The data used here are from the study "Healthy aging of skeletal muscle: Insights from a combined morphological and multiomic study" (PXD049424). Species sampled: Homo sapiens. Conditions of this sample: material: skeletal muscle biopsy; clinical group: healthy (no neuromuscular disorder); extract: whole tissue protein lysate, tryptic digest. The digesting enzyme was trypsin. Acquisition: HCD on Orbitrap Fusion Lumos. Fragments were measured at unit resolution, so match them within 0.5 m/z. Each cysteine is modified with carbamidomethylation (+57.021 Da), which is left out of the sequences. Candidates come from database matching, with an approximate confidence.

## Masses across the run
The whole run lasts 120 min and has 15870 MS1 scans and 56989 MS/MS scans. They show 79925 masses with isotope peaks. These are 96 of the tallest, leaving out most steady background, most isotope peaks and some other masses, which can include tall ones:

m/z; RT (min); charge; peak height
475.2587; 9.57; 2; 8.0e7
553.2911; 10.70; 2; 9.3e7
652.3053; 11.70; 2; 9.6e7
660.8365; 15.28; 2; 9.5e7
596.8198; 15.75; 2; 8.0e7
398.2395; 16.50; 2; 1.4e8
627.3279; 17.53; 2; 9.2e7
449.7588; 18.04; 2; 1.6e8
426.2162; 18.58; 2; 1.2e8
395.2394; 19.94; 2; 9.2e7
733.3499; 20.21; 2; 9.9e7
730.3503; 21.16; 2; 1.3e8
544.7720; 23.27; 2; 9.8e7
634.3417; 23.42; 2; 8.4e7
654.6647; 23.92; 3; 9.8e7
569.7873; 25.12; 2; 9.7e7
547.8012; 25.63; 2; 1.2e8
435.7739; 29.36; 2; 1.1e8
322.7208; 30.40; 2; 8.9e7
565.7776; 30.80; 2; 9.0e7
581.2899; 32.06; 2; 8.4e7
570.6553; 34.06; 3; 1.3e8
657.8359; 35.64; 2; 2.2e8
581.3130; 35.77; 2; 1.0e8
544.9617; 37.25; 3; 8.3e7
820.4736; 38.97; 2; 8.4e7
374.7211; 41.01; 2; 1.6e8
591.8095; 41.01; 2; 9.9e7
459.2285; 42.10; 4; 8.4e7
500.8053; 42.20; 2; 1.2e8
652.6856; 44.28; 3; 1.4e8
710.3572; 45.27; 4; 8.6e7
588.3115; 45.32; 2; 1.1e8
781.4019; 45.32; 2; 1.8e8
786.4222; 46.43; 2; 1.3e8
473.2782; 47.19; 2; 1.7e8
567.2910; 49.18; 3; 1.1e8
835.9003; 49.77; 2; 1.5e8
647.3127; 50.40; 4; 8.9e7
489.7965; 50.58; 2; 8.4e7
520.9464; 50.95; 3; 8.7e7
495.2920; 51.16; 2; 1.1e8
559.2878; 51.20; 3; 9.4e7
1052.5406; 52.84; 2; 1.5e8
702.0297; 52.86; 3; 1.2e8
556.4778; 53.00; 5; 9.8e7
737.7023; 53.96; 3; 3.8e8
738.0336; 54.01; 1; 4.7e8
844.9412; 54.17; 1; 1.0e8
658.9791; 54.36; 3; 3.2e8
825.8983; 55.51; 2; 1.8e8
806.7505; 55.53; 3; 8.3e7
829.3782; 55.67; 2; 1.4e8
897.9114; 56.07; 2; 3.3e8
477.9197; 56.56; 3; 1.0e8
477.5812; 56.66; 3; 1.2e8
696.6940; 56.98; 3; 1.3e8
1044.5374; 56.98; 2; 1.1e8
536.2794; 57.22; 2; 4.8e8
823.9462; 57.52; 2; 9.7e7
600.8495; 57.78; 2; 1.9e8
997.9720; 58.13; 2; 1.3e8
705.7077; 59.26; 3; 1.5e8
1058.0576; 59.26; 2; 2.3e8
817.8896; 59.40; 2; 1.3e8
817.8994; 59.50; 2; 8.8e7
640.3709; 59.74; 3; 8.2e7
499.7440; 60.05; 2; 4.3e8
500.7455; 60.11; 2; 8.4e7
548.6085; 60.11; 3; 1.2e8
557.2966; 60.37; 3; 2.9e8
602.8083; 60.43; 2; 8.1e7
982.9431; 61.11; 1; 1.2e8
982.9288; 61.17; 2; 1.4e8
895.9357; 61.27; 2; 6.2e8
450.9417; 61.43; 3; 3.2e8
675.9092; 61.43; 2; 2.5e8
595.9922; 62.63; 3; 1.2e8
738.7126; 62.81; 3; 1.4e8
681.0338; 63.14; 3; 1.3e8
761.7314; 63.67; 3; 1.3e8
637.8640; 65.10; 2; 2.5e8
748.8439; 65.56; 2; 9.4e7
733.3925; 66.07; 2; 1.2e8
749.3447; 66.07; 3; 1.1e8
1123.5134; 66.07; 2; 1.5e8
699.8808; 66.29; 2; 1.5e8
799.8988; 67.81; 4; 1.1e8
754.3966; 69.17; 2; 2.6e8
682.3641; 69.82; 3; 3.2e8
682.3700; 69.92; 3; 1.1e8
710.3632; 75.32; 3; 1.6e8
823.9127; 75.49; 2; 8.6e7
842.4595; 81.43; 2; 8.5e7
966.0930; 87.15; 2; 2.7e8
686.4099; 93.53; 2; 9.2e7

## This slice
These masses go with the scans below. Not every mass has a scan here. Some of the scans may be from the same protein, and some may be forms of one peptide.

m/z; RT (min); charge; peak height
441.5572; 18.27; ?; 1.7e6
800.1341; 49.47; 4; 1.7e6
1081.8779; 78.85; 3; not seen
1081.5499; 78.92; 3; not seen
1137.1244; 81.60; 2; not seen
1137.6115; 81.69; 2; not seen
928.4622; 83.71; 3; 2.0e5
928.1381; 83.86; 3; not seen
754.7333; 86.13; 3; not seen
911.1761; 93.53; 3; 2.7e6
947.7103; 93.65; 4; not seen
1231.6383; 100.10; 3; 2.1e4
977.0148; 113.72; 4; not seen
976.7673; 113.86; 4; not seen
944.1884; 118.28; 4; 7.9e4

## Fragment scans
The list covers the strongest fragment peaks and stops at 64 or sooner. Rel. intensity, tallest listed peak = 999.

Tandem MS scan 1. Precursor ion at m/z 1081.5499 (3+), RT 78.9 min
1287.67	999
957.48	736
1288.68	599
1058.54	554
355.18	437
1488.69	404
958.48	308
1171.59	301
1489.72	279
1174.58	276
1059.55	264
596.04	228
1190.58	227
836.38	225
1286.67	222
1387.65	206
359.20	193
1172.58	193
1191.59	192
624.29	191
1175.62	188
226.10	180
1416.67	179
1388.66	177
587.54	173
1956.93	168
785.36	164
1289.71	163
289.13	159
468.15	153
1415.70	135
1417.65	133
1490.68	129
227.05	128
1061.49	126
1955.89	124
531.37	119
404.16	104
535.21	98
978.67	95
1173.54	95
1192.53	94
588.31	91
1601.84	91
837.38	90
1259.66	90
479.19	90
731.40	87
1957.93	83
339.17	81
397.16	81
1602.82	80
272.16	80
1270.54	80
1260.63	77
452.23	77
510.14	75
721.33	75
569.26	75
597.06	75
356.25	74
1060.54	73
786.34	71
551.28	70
Sequence: MQHLNPDPQLIPEQITTDITPECLVSPR (confidence 99%)
Annotated peaks:
| m/z | ion |
|---|---|
| 272.16 | y_2+ |
| 359.20 | y_3+ |
| 731.40 | y_6+ |
| 957.48 | y_8+ |
| 479.19 | y_8++ |
| 1058.54 | y_9+ |
| 1171.59 | y_10+ |
| 1286.67 | y_11+ |
| 1387.65 | y_12+ |
| 1488.69 | y_13+ |
| 1601.84 | y_14+ |
| 1955.89 | y_17+ |
| 978.67 | y_17++ |
| 397.16 | b_3+ |
| 510.14 | b_4+ |
| 624.29 | b_5+ |
| 721.33 | b_6+ |
| 836.38 | b_7+ |
| 1061.49 | b_9+ |
| 531.37 | b_9++ |
| 1174.58 | b_10+ |
| 1287.67 | b_11+ |
| 1956.93 | b_17+ |
| 1270.54 | b_11-NH3+ |
| 1259.66 | a_11+ |
| 837.38 | b_7+ 13C |
| 958.48 | y_8+ 13C |
| 1059.55 | y_9+ 13C |
| 1172.58 | y_10+ 13C |
| 1175.62 | b_10+ 13C |
| 1288.68 | b_11+ 13C |
| 1388.66 | y_12+ 13C |
| 1489.72 | y_13+ 13C |
| 1602.82 | y_14+ 13C |
| 1957.93 | b_17+ 13C |

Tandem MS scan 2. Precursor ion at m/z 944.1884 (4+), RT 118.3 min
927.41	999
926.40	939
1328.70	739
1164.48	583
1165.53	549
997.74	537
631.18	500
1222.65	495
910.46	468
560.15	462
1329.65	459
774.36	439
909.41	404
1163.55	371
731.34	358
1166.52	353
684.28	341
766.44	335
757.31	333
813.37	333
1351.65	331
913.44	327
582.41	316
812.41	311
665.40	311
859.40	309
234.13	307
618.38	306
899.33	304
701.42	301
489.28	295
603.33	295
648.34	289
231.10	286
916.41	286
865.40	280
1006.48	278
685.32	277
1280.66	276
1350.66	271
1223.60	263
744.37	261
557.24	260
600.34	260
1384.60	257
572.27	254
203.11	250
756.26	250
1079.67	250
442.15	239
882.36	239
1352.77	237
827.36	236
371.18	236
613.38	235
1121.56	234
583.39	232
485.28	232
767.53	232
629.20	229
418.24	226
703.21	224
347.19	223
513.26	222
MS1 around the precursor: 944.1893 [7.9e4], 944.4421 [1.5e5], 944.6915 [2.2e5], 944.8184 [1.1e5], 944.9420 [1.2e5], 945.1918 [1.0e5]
Sequence: MVMLQYVTESMAYMVSANMDQGATDFQIEAAISK (confidence 90%)
Annotated peaks:
| m/z | ion |
|---|---|
| 234.13 | y_2+ |
| 347.19 | y_3+ |
| 418.24 | y_4+ |
| 489.28 | y_5+ |
| 618.38 | y_6+ |
| 731.34 | y_7+ |
| 859.40 | y_8+ |
| 1006.48 | y_9+ |
| 1121.56 | y_10+ |
| 1222.65 | y_11+ |
| 1350.66 | y_13+ |
| 231.10 | b_2+ |
| 603.33 | b_5+ |
| 766.44 | b_6+ |
| 865.40 | b_7+ |
| 600.34 | y_6-H2O+ |
| 203.11 | a_2+ |
| 1384.60 | b_12+ or b_25++ |
| 1223.60 | y_11+ 13C |

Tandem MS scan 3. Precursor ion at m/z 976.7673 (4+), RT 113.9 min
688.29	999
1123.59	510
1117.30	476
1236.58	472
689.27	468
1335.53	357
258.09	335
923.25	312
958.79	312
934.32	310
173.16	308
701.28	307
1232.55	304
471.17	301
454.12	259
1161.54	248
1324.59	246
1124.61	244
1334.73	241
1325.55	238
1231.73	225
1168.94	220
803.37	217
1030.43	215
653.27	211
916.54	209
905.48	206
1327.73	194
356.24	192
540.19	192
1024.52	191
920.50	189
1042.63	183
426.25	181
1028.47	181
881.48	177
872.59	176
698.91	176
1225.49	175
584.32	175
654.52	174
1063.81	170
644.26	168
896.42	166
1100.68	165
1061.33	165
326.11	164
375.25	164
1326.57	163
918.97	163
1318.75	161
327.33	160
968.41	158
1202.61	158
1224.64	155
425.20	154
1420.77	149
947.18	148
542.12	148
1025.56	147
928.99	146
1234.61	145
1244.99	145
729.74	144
Sequence: SLGNVIDPLDVIYGISLQGLHNQLLNSNLDPSEVEK (confidence 90%)
Annotated peaks:
| m/z | ion |
|---|---|
| 375.25 | y_3+ |
| 688.29 | y_6+ |
| 803.37 | y_7+ |
| 916.54 | y_8+ |
| 1030.43 | y_9+ |
| 1117.30 | y_10+ |
| 918.97 | y_16++ |
| 1334.73 | y_24++ |
| 258.09 | b_3+ |
| 471.17 | b_5+ |
| 584.32 | b_6+ |
| 1024.52 | b_10+ |
| 1123.59 | b_11+ |
| 1236.58 | b_12+ |
| 454.12 | b_5-NH3+ |
| 173.16 | a_2+ |
| 881.48 | a_9+ |
| 1224.64 | y_22++ or b_23++ |
| 689.27 | y_6+ 13C |
| 1025.56 | b_10+ 13C |

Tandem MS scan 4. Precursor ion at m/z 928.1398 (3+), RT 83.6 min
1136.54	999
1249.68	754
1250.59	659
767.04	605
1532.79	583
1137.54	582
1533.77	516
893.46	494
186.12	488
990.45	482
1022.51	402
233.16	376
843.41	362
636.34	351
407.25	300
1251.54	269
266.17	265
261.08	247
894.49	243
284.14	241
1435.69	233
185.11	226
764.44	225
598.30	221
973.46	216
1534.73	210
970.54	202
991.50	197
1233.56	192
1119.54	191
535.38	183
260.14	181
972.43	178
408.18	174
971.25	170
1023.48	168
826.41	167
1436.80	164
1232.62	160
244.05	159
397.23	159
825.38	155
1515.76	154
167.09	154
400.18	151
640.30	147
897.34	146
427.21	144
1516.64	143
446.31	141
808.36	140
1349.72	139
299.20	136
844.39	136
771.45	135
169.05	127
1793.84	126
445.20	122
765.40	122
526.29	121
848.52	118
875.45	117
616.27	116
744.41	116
Sequence: GQLTTDQVFPYPSVLNEEQTQFLK (confidence 99%)
Annotated peaks:
| m/z | ion |
|---|---|
| 260.14 | y_2+ |
| 407.25 | y_3+ |
| 535.38 | y_4+ |
| 636.34 | y_5+ |
| 764.44 | y_6+ |
| 893.46 | y_7+ |
| 1022.51 | y_8+ |
| 1136.54 | y_9+ |
| 1249.68 | y_10+ |
| 1435.69 | y_12+ |
| 1532.79 | y_13+ |
| 767.04 | y_13++ |
| 848.52 | y_14++ |
| 897.34 | y_15++ |
| 970.54 | y_16++ |
| 186.12 | b_2+ |
| 299.20 | b_3+ |
| 400.18 | b_4+ |
| 616.27 | b_6+ |
| 744.41 | b_7+ |
| 843.41 | b_8+ |
| 990.45 | b_9+ |
| 875.45 | y_7-H2O+ |
| 1119.54 | y_9-NH3+ |
| 169.05 | b_2-NH3+ |
| 598.30 | b_6-H2O+ |
| 825.38 | b_8-H2O+ |
| 826.41 | b_8-NH3+ |
| 972.43 | b_9-H2O+ |
| 973.46 | b_9-NH3+ |
| 1232.62 | b_11-H2O+ or y_10-NH3+ |
| 1233.56 | b_11-NH3+ or y_21-H2O++ |
| 1515.76 | b_14-H2O+ or y_13-NH3+ |
| 765.40 | y_6+ 13C |
| 844.39 | b_8+ 13C |
| 894.49 | y_7+ 13C |
| 991.50 | b_9+ 13C |
| 1023.48 | y_8+ 13C |
| 1137.54 | y_9+ 13C |
| 1436.80 | y_12+ 13C |

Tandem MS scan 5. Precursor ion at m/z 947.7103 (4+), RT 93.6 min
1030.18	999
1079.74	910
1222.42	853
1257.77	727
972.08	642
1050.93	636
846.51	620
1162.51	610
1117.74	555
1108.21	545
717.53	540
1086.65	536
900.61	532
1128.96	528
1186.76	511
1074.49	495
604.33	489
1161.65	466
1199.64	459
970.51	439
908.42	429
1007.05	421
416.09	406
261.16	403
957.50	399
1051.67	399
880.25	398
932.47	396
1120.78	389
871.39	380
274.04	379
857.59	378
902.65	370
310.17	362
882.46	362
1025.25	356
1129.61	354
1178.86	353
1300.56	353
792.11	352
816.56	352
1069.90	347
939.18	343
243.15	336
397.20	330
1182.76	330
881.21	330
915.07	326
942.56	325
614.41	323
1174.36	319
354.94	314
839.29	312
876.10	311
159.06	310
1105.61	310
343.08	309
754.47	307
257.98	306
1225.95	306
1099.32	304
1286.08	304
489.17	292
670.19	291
Sequence: LSIMTSENHLN(+0.98)NSDKEVDEVDAALSDLEITLEGGK (confidence 30%); LSIMTSENHLNN(+0.98)SDKEVDEVDAALSDLEITLEGGK (confidence 30%); LSIMTSEN(+0.98)HLNNSDKEVDEVDAALSDLEITLEGGK (confidence 15%); none of these (confidence 25%)
Annotated peaks, assuming the first:
| m/z | ion |
|---|---|
| 261.16 | y_3+ |
| 604.33 | y_6+ |
| 717.53 | y_7+ |
| 846.51 | y_8+ |
| 1074.49 | y_10+ |
| 1161.65 | y_11+ |
| 1225.95 | y_34+++ |
| 957.50 | b_17++ |
| 1079.74 | b_19++ |
| 1128.96 | b_20++ |
| 1186.76 | b_21++ |
| 1222.42 | b_22++ |
| 1257.77 | b_23++ |
| 243.15 | y_3-H2O+ |

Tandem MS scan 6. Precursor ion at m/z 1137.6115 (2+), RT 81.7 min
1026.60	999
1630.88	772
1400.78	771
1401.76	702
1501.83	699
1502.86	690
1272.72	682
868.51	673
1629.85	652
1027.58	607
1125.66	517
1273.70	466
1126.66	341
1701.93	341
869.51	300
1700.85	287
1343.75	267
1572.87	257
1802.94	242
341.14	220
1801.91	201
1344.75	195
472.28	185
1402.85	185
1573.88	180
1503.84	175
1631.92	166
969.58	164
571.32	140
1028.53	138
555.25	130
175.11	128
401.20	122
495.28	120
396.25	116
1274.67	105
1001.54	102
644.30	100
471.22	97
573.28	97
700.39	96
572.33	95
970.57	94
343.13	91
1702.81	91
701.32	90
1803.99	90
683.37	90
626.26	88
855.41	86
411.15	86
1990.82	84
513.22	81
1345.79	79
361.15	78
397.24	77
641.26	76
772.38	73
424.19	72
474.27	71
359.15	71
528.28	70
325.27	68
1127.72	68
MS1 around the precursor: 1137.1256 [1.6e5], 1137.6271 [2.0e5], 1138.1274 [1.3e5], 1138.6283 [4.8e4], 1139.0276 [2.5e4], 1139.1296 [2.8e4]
Sequence: AVIGMTAGATGAFVGTPAEVALIR with an M+1 precursor (confidence 45%); none of these (confidence 55%)
Annotated peaks:
| m/z | ion |
|---|---|
| 175.11 | y_1+ |
| 401.20 | y_3+ |
| 571.32 | y_5+ |
| 700.39 | y_6+ |
| 868.51 | y_8+ |
| 969.58 | y_9+ |
| 1026.60 | y_10+ |
| 1125.66 | y_11+ |
| 1272.72 | y_12+ |
| 1343.75 | y_13+ |
| 1400.78 | y_14+ |
| 1501.83 | y_15+ |
| 1572.87 | y_16+ |
| 1629.85 | y_17+ |
| 1700.85 | y_18+ |
| 341.14 | b_4+ |
| 573.28 | b_6+ |
| 644.30 | b_7+ |
| 701.32 | b_8+ |
| 772.38 | b_9+ |
| 1001.54 | b_12+ |
| 555.25 | b_6-H2O+ |
| 626.26 | b_7-H2O+ |
| 855.41 | b_10-H2O+ |
| 472.28 | b_5+ or y_4+ |
| 683.37 | b_8-H2O+ or y_6-NH3+ |
| 1801.91 | b_20+ or y_19+ |
| 869.51 | y_8+ 13C |
| 970.57 | y_9+ 13C |
| 1027.58 | y_10+ 13C |
| 1126.66 | y_11+ 13C |
| 1273.70 | y_12+ 13C |
| 1344.75 | y_13+ 13C |
| 1401.76 | y_14+ 13C |
| 1502.86 | y_15+ 13C |
| 1630.88 | y_17+ 13C |
| 1701.93 | y_18+ 13C |

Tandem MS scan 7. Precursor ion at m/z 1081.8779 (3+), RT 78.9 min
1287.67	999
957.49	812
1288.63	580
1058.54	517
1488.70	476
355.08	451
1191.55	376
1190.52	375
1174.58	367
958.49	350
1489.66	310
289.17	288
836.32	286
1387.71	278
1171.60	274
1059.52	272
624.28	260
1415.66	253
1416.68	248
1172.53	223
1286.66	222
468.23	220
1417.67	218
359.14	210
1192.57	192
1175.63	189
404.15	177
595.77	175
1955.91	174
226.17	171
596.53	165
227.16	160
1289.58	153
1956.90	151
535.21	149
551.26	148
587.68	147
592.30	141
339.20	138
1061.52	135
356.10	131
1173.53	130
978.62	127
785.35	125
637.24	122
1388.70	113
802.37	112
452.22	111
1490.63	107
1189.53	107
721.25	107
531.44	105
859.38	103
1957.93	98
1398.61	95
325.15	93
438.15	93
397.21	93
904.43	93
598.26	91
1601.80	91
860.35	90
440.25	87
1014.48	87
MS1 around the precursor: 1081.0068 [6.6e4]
Sequence: MQHLNPDPQLIPEQITTDITPECLVSPR with an M+1 precursor (confidence 90%)
Annotated peaks:
| m/z | ion |
|---|---|
| 359.14 | y_3+ |
| 957.49 | y_8+ |
| 1058.54 | y_9+ |
| 1171.60 | y_10+ |
| 1286.66 | y_11+ |
| 1387.71 | y_12+ |
| 1488.70 | y_13+ |
| 1601.80 | y_14+ |
| 1955.91 | y_17+ |
| 978.62 | y_17++ |
| 397.21 | b_3+ |
| 624.28 | b_5+ |
| 721.25 | b_6+ |
| 836.32 | b_7+ |
| 1061.52 | b_9+ |
| 531.44 | b_9++ |
| 1174.58 | b_10+ |
| 1287.67 | b_11+ |
| 440.25 | y_4-H2O+ |
| 958.49 | y_8+ 13C |
| 1059.52 | y_9+ 13C |
| 1172.53 | y_10+ 13C |
| 1175.63 | b_10+ 13C |
| 1288.63 | b_11+ 13C |
| 1388.70 | y_12+ 13C |
| 1489.66 | y_13+ 13C |

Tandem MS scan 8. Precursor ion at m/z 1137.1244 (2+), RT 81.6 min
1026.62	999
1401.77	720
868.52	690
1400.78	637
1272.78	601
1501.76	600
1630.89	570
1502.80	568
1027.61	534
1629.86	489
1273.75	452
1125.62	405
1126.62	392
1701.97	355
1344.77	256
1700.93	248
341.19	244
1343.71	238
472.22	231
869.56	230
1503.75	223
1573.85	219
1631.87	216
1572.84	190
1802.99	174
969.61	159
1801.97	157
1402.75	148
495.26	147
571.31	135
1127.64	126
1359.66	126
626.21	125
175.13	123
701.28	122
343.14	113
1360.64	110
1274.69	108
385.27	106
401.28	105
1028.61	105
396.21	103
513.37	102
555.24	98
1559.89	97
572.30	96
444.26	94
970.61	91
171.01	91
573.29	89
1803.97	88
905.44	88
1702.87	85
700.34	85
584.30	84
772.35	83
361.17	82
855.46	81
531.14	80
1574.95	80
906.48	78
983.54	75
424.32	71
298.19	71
Sequence: AVIGMTAGATGAFVGTPAEVALIR (confidence 99%)
Annotated peaks:
| m/z | ion |
|---|---|
| 175.13 | y_1+ |
| 401.28 | y_3+ |
| 571.31 | y_5+ |
| 700.34 | y_6+ |
| 868.52 | y_8+ |
| 969.61 | y_9+ |
| 1026.62 | y_10+ |
| 1125.62 | y_11+ |
| 1272.78 | y_12+ |
| 1343.71 | y_13+ |
| 1400.78 | y_14+ |
| 1501.76 | y_15+ |
| 1572.84 | y_16+ |
| 1629.86 | y_17+ |
| 1700.93 | y_18+ |
| 1801.97 | y_19+ |
| 171.01 | b_2+ |
| 341.19 | b_4+ |
| 573.29 | b_6+ |
| 701.28 | b_8+ |
| 772.35 | b_9+ |
| 1573.85 | b_18+ |
| 555.24 | b_6-H2O+ |
| 626.21 | b_7-H2O+ |
| 855.46 | b_10-H2O+ |
| 983.54 | b_12-H2O+ |
| 444.26 | a_5+ |
| 472.22 | b_5+ or y_4+ |
| 869.56 | y_8+ 13C |
| 970.61 | y_9+ 13C |
| 1027.61 | y_10+ 13C |
| 1273.75 | y_12+ 13C |
| 1574.95 | b_18+ 13C |
| 1630.89 | y_17+ 13C |
| 1802.99 | y_19+ 13C |

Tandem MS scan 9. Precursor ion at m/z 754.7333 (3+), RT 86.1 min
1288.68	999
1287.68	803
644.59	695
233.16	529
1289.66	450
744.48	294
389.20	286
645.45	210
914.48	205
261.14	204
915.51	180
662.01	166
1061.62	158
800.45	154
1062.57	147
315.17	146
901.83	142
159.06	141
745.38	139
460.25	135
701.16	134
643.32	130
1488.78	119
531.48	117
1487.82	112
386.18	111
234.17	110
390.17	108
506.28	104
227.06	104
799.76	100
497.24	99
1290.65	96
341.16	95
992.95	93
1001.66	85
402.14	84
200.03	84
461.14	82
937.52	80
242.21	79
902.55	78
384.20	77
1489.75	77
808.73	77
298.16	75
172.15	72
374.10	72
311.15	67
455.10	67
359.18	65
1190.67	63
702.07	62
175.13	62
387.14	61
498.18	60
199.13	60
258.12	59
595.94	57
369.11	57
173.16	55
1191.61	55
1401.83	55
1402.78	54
Sequence: FIQAWQSLPEFGITHFIAR with an M+1 precursor (confidence 55%); FIQAWQ(+0.98)SLPEFGITHFIAR (confidence 25%); none of these (confidence 20%)
Annotated peaks, assuming the first:
| m/z | ion |
|---|---|
| 175.13 | y_1+ |
| 359.18 | y_3+ |
| 506.28 | y_4+ |
| 643.32 | y_5+ |
| 914.48 | y_8+ |
| 1061.62 | y_9+ |
| 531.48 | y_9++ |
| 1190.67 | y_10+ |
| 595.94 | y_10++ |
| 1287.68 | y_11+ |
| 644.59 | y_11++ |
| 701.16 | y_12++ |
| 1487.82 | y_13+ |
| 808.73 | y_14++ |
| 901.83 | y_15++ |
| 261.14 | b_2+ |
| 389.20 | b_3+ |
| 460.25 | b_4+ |
| 341.16 | y_3-H2O+ |
| 233.16 | a_2+ |
| 744.48 | y_6+ or y_13++ |
| 159.06 | imm. W |
| 390.17 | b_3+ 13C |
| 1191.61 | y_10+ 13C |
| 1488.78 | y_13+ 13C |

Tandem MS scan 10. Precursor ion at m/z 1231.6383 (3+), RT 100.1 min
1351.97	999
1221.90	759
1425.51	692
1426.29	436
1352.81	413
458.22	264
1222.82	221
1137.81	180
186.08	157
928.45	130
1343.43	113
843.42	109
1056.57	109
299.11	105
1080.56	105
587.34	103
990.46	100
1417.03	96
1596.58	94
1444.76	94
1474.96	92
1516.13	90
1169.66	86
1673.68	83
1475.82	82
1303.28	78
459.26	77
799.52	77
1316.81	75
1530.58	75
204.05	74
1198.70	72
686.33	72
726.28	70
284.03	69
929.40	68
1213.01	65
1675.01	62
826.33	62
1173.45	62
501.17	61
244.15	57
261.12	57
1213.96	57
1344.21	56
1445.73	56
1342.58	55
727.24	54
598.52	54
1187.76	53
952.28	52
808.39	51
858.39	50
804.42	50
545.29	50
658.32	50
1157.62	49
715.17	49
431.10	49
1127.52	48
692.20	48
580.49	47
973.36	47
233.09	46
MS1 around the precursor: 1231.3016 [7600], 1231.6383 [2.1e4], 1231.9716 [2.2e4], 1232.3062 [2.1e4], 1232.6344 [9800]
Sequence: GQLTTDQVFPYPSVLNEEQTQFLKELVEPVSR with an M+1 precursor (confidence 85%); none of these (confidence 15%)
Annotated peaks:
| m/z | ion |
|---|---|
| 458.22 | y_4+ |
| 587.34 | y_5+ |
| 686.33 | y_6+ |
| 799.52 | y_7+ |
| 928.45 | y_8+ |
| 1056.57 | y_9+ |
| 1169.66 | y_10+ |
| 1316.81 | y_11+ |
| 1444.76 | y_12+ |
| 1080.56 | y_18++ |
| 1221.90 | y_21++ |
| 1303.28 | y_22++ |
| 1351.97 | y_23++ |
| 1425.51 | y_24++ |
| 1474.96 | y_25++ |
| 1596.58 | y_27++ |
| 186.08 | b_2+ |
| 299.11 | b_3+ |
| 501.17 | b_5+ |
| 843.42 | b_8+ |
| 990.46 | b_9+ |
| 244.15 | y_2-H2O+ |
| 726.28 | b_7-H2O+ |
| 826.33 | b_8-NH3+ |
| 973.36 | b_9-NH3+ |
| 459.26 | y_4+ 13C |
| 929.40 | y_8+ 13C |
| 1445.73 | y_12+ 13C |

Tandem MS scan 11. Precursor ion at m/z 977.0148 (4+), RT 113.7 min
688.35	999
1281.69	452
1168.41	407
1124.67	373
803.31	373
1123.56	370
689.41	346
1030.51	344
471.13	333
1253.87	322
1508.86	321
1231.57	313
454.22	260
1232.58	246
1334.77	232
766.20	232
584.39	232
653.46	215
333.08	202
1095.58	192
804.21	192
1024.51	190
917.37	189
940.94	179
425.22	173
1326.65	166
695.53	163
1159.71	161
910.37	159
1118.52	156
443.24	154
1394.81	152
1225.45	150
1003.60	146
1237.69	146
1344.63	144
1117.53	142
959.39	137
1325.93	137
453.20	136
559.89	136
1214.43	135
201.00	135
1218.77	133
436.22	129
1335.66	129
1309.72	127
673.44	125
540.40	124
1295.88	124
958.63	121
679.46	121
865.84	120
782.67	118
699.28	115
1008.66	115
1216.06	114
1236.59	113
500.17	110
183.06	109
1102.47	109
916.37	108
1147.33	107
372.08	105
Sequence: SLGNVIDPLDVIYGISLQGLHNQLLNSNLDPSEVEK with an M+1 precursor (confidence 85%); none of these (confidence 15%)
Annotated peaks:
| m/z | ion |
|---|---|
| 688.35 | y_6+ |
| 803.31 | y_7+ |
| 916.37 | y_8+ |
| 1030.51 | y_9+ |
| 1117.53 | y_10+ |
| 1231.57 | y_11+ |
| 1344.63 | y_12+ |
| 1124.67 | y_20++ |
| 1168.41 | y_21++ |
| 1334.77 | y_24++ |
| 201.00 | b_2+ |
| 372.08 | b_4+ |
| 471.13 | b_5+ |
| 584.39 | b_6+ |
| 699.28 | b_7+ |
| 1024.51 | b_10+ |
| 1123.56 | b_11+ |
| 1236.59 | b_12+ |
| 1326.65 | y_12-H2O+ |
| 183.06 | b_2-H2O+ |
| 453.20 | b_5-H2O+ |
| 454.22 | b_5-NH3+ |
| 443.24 | a_5+ |
| 1095.58 | a_11+ |
| 689.41 | y_6+ 13C |
| 804.21 | y_7+ 13C |
| 1232.58 | y_11+ 13C |

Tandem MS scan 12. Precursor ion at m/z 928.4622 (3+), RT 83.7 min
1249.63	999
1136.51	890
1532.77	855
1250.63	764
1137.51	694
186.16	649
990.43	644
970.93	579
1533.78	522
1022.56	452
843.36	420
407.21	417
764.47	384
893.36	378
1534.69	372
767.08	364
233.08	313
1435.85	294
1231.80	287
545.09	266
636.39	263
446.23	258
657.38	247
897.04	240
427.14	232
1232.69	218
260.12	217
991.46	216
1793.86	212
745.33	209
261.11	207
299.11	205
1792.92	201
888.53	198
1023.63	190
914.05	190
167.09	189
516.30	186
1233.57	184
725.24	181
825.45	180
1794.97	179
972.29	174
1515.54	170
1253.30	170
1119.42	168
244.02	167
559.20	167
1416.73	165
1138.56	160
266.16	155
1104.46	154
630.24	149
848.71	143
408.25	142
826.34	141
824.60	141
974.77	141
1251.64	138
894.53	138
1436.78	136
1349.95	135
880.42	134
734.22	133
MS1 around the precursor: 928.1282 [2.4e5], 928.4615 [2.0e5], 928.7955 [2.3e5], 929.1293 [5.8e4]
Compared with scan 4, the neutral mass is about 0.97 Da heavier. The peaks in common include scan 4's b_9+, y_2+, y_3+, y_5+, y_6+, y_7+, y_8+ and y_16++.
Sequence: GQLTTDQVFPYPSVLN(+0.98)EEQTQFLK (confidence 65%); GQLTTDQVFPYPSVLNEEQTQFLK with an M+1 precursor (confidence 10%); GQLTTDQ(+0.98)VFPYPSVLNEEQTQFLK (confidence 10%); none of these (confidence 15%)
Annotated peaks, assuming the first:
| m/z | ion |
|---|---|
| 260.12 | y_2+ |
| 407.21 | y_3+ |
| 636.39 | y_5+ |
| 764.47 | y_6+ |
| 893.36 | y_7+ |
| 1022.56 | y_8+ |
| 1137.51 | y_9+ |
| 970.93 | y_16++ |
| 186.16 | b_2+ |
| 299.11 | b_3+ |
| 843.36 | b_8+ |
| 990.43 | b_9+ |
| 888.53 | y_15-H2O++ |
| 825.45 | b_8-H2O+ |
| 1416.73 | b_13-H2O+ |
| 767.08 | y_13++ or b_14++ |
| 1250.63 | y_10+ or b_11+ |
| 408.25 | y_3+ 13C |
| 894.53 | y_7+ 13C |
| 991.46 | b_9+ 13C |
| 1023.63 | y_8+ 13C |
| 1138.56 | y_9+ 13C |

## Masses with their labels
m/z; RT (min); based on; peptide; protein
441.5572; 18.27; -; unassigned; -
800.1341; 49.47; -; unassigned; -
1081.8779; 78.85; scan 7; MQHLNPDPQLIPEQITTDITPECLVSPR with an M+1 precursor; FERMT2
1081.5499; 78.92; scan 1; MQHLNPDPQLIPEQITTDITPECLVSPR; FERMT2
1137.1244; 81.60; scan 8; AVIGMTAGATGAFVGTPAEVALIR; SLC25A11
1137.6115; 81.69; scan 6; AVIGMTAGATGAFVGTPAEVALIR with an M+1 precursor (only a guess); SLC25A11, if the peptide is right
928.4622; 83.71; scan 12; GQLTTDQVFPYPSVLN(+0.98)EEQTQFLK (uncertain); ACADVL, if the peptide is right
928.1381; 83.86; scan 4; GQLTTDQVFPYPSVLNEEQTQFLK; ACADVL
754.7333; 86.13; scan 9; FIQAWQSLPEFGITHFIAR with an M+1 precursor (uncertain); FERMT2, if the peptide is right
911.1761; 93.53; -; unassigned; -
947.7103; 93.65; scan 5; LSIMTSENHLN(+0.98)NSDKEVDEVDAALSDLEITLEGGK (only a guess); FERMT2, if the peptide is right
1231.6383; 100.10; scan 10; GQLTTDQVFPYPSVLNEEQTQFLKELVEPVSR with an M+1 precursor; ACADVL
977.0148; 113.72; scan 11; SLGNVIDPLDVIYGISLQGLHNQLLNSNLDPSEVEK with an M+1 precursor; VARS1
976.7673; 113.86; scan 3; SLGNVIDPLDVIYGISLQGLHNQLLNSNLDPSEVEK; VARS1
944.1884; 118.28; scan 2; MVMLQYVTESMAYMVSANMDQGATDFQIEAAISK; ACADVL

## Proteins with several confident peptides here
- Scans 2, 4 and 10: 3 peptides of Very long-chain specific acyl-CoA dehydrogenase, mitochondrial (ACADVL, P49748). These scans cover residues 80-111 and 386-419 of its 655 residues. Scan 12 may belong here too.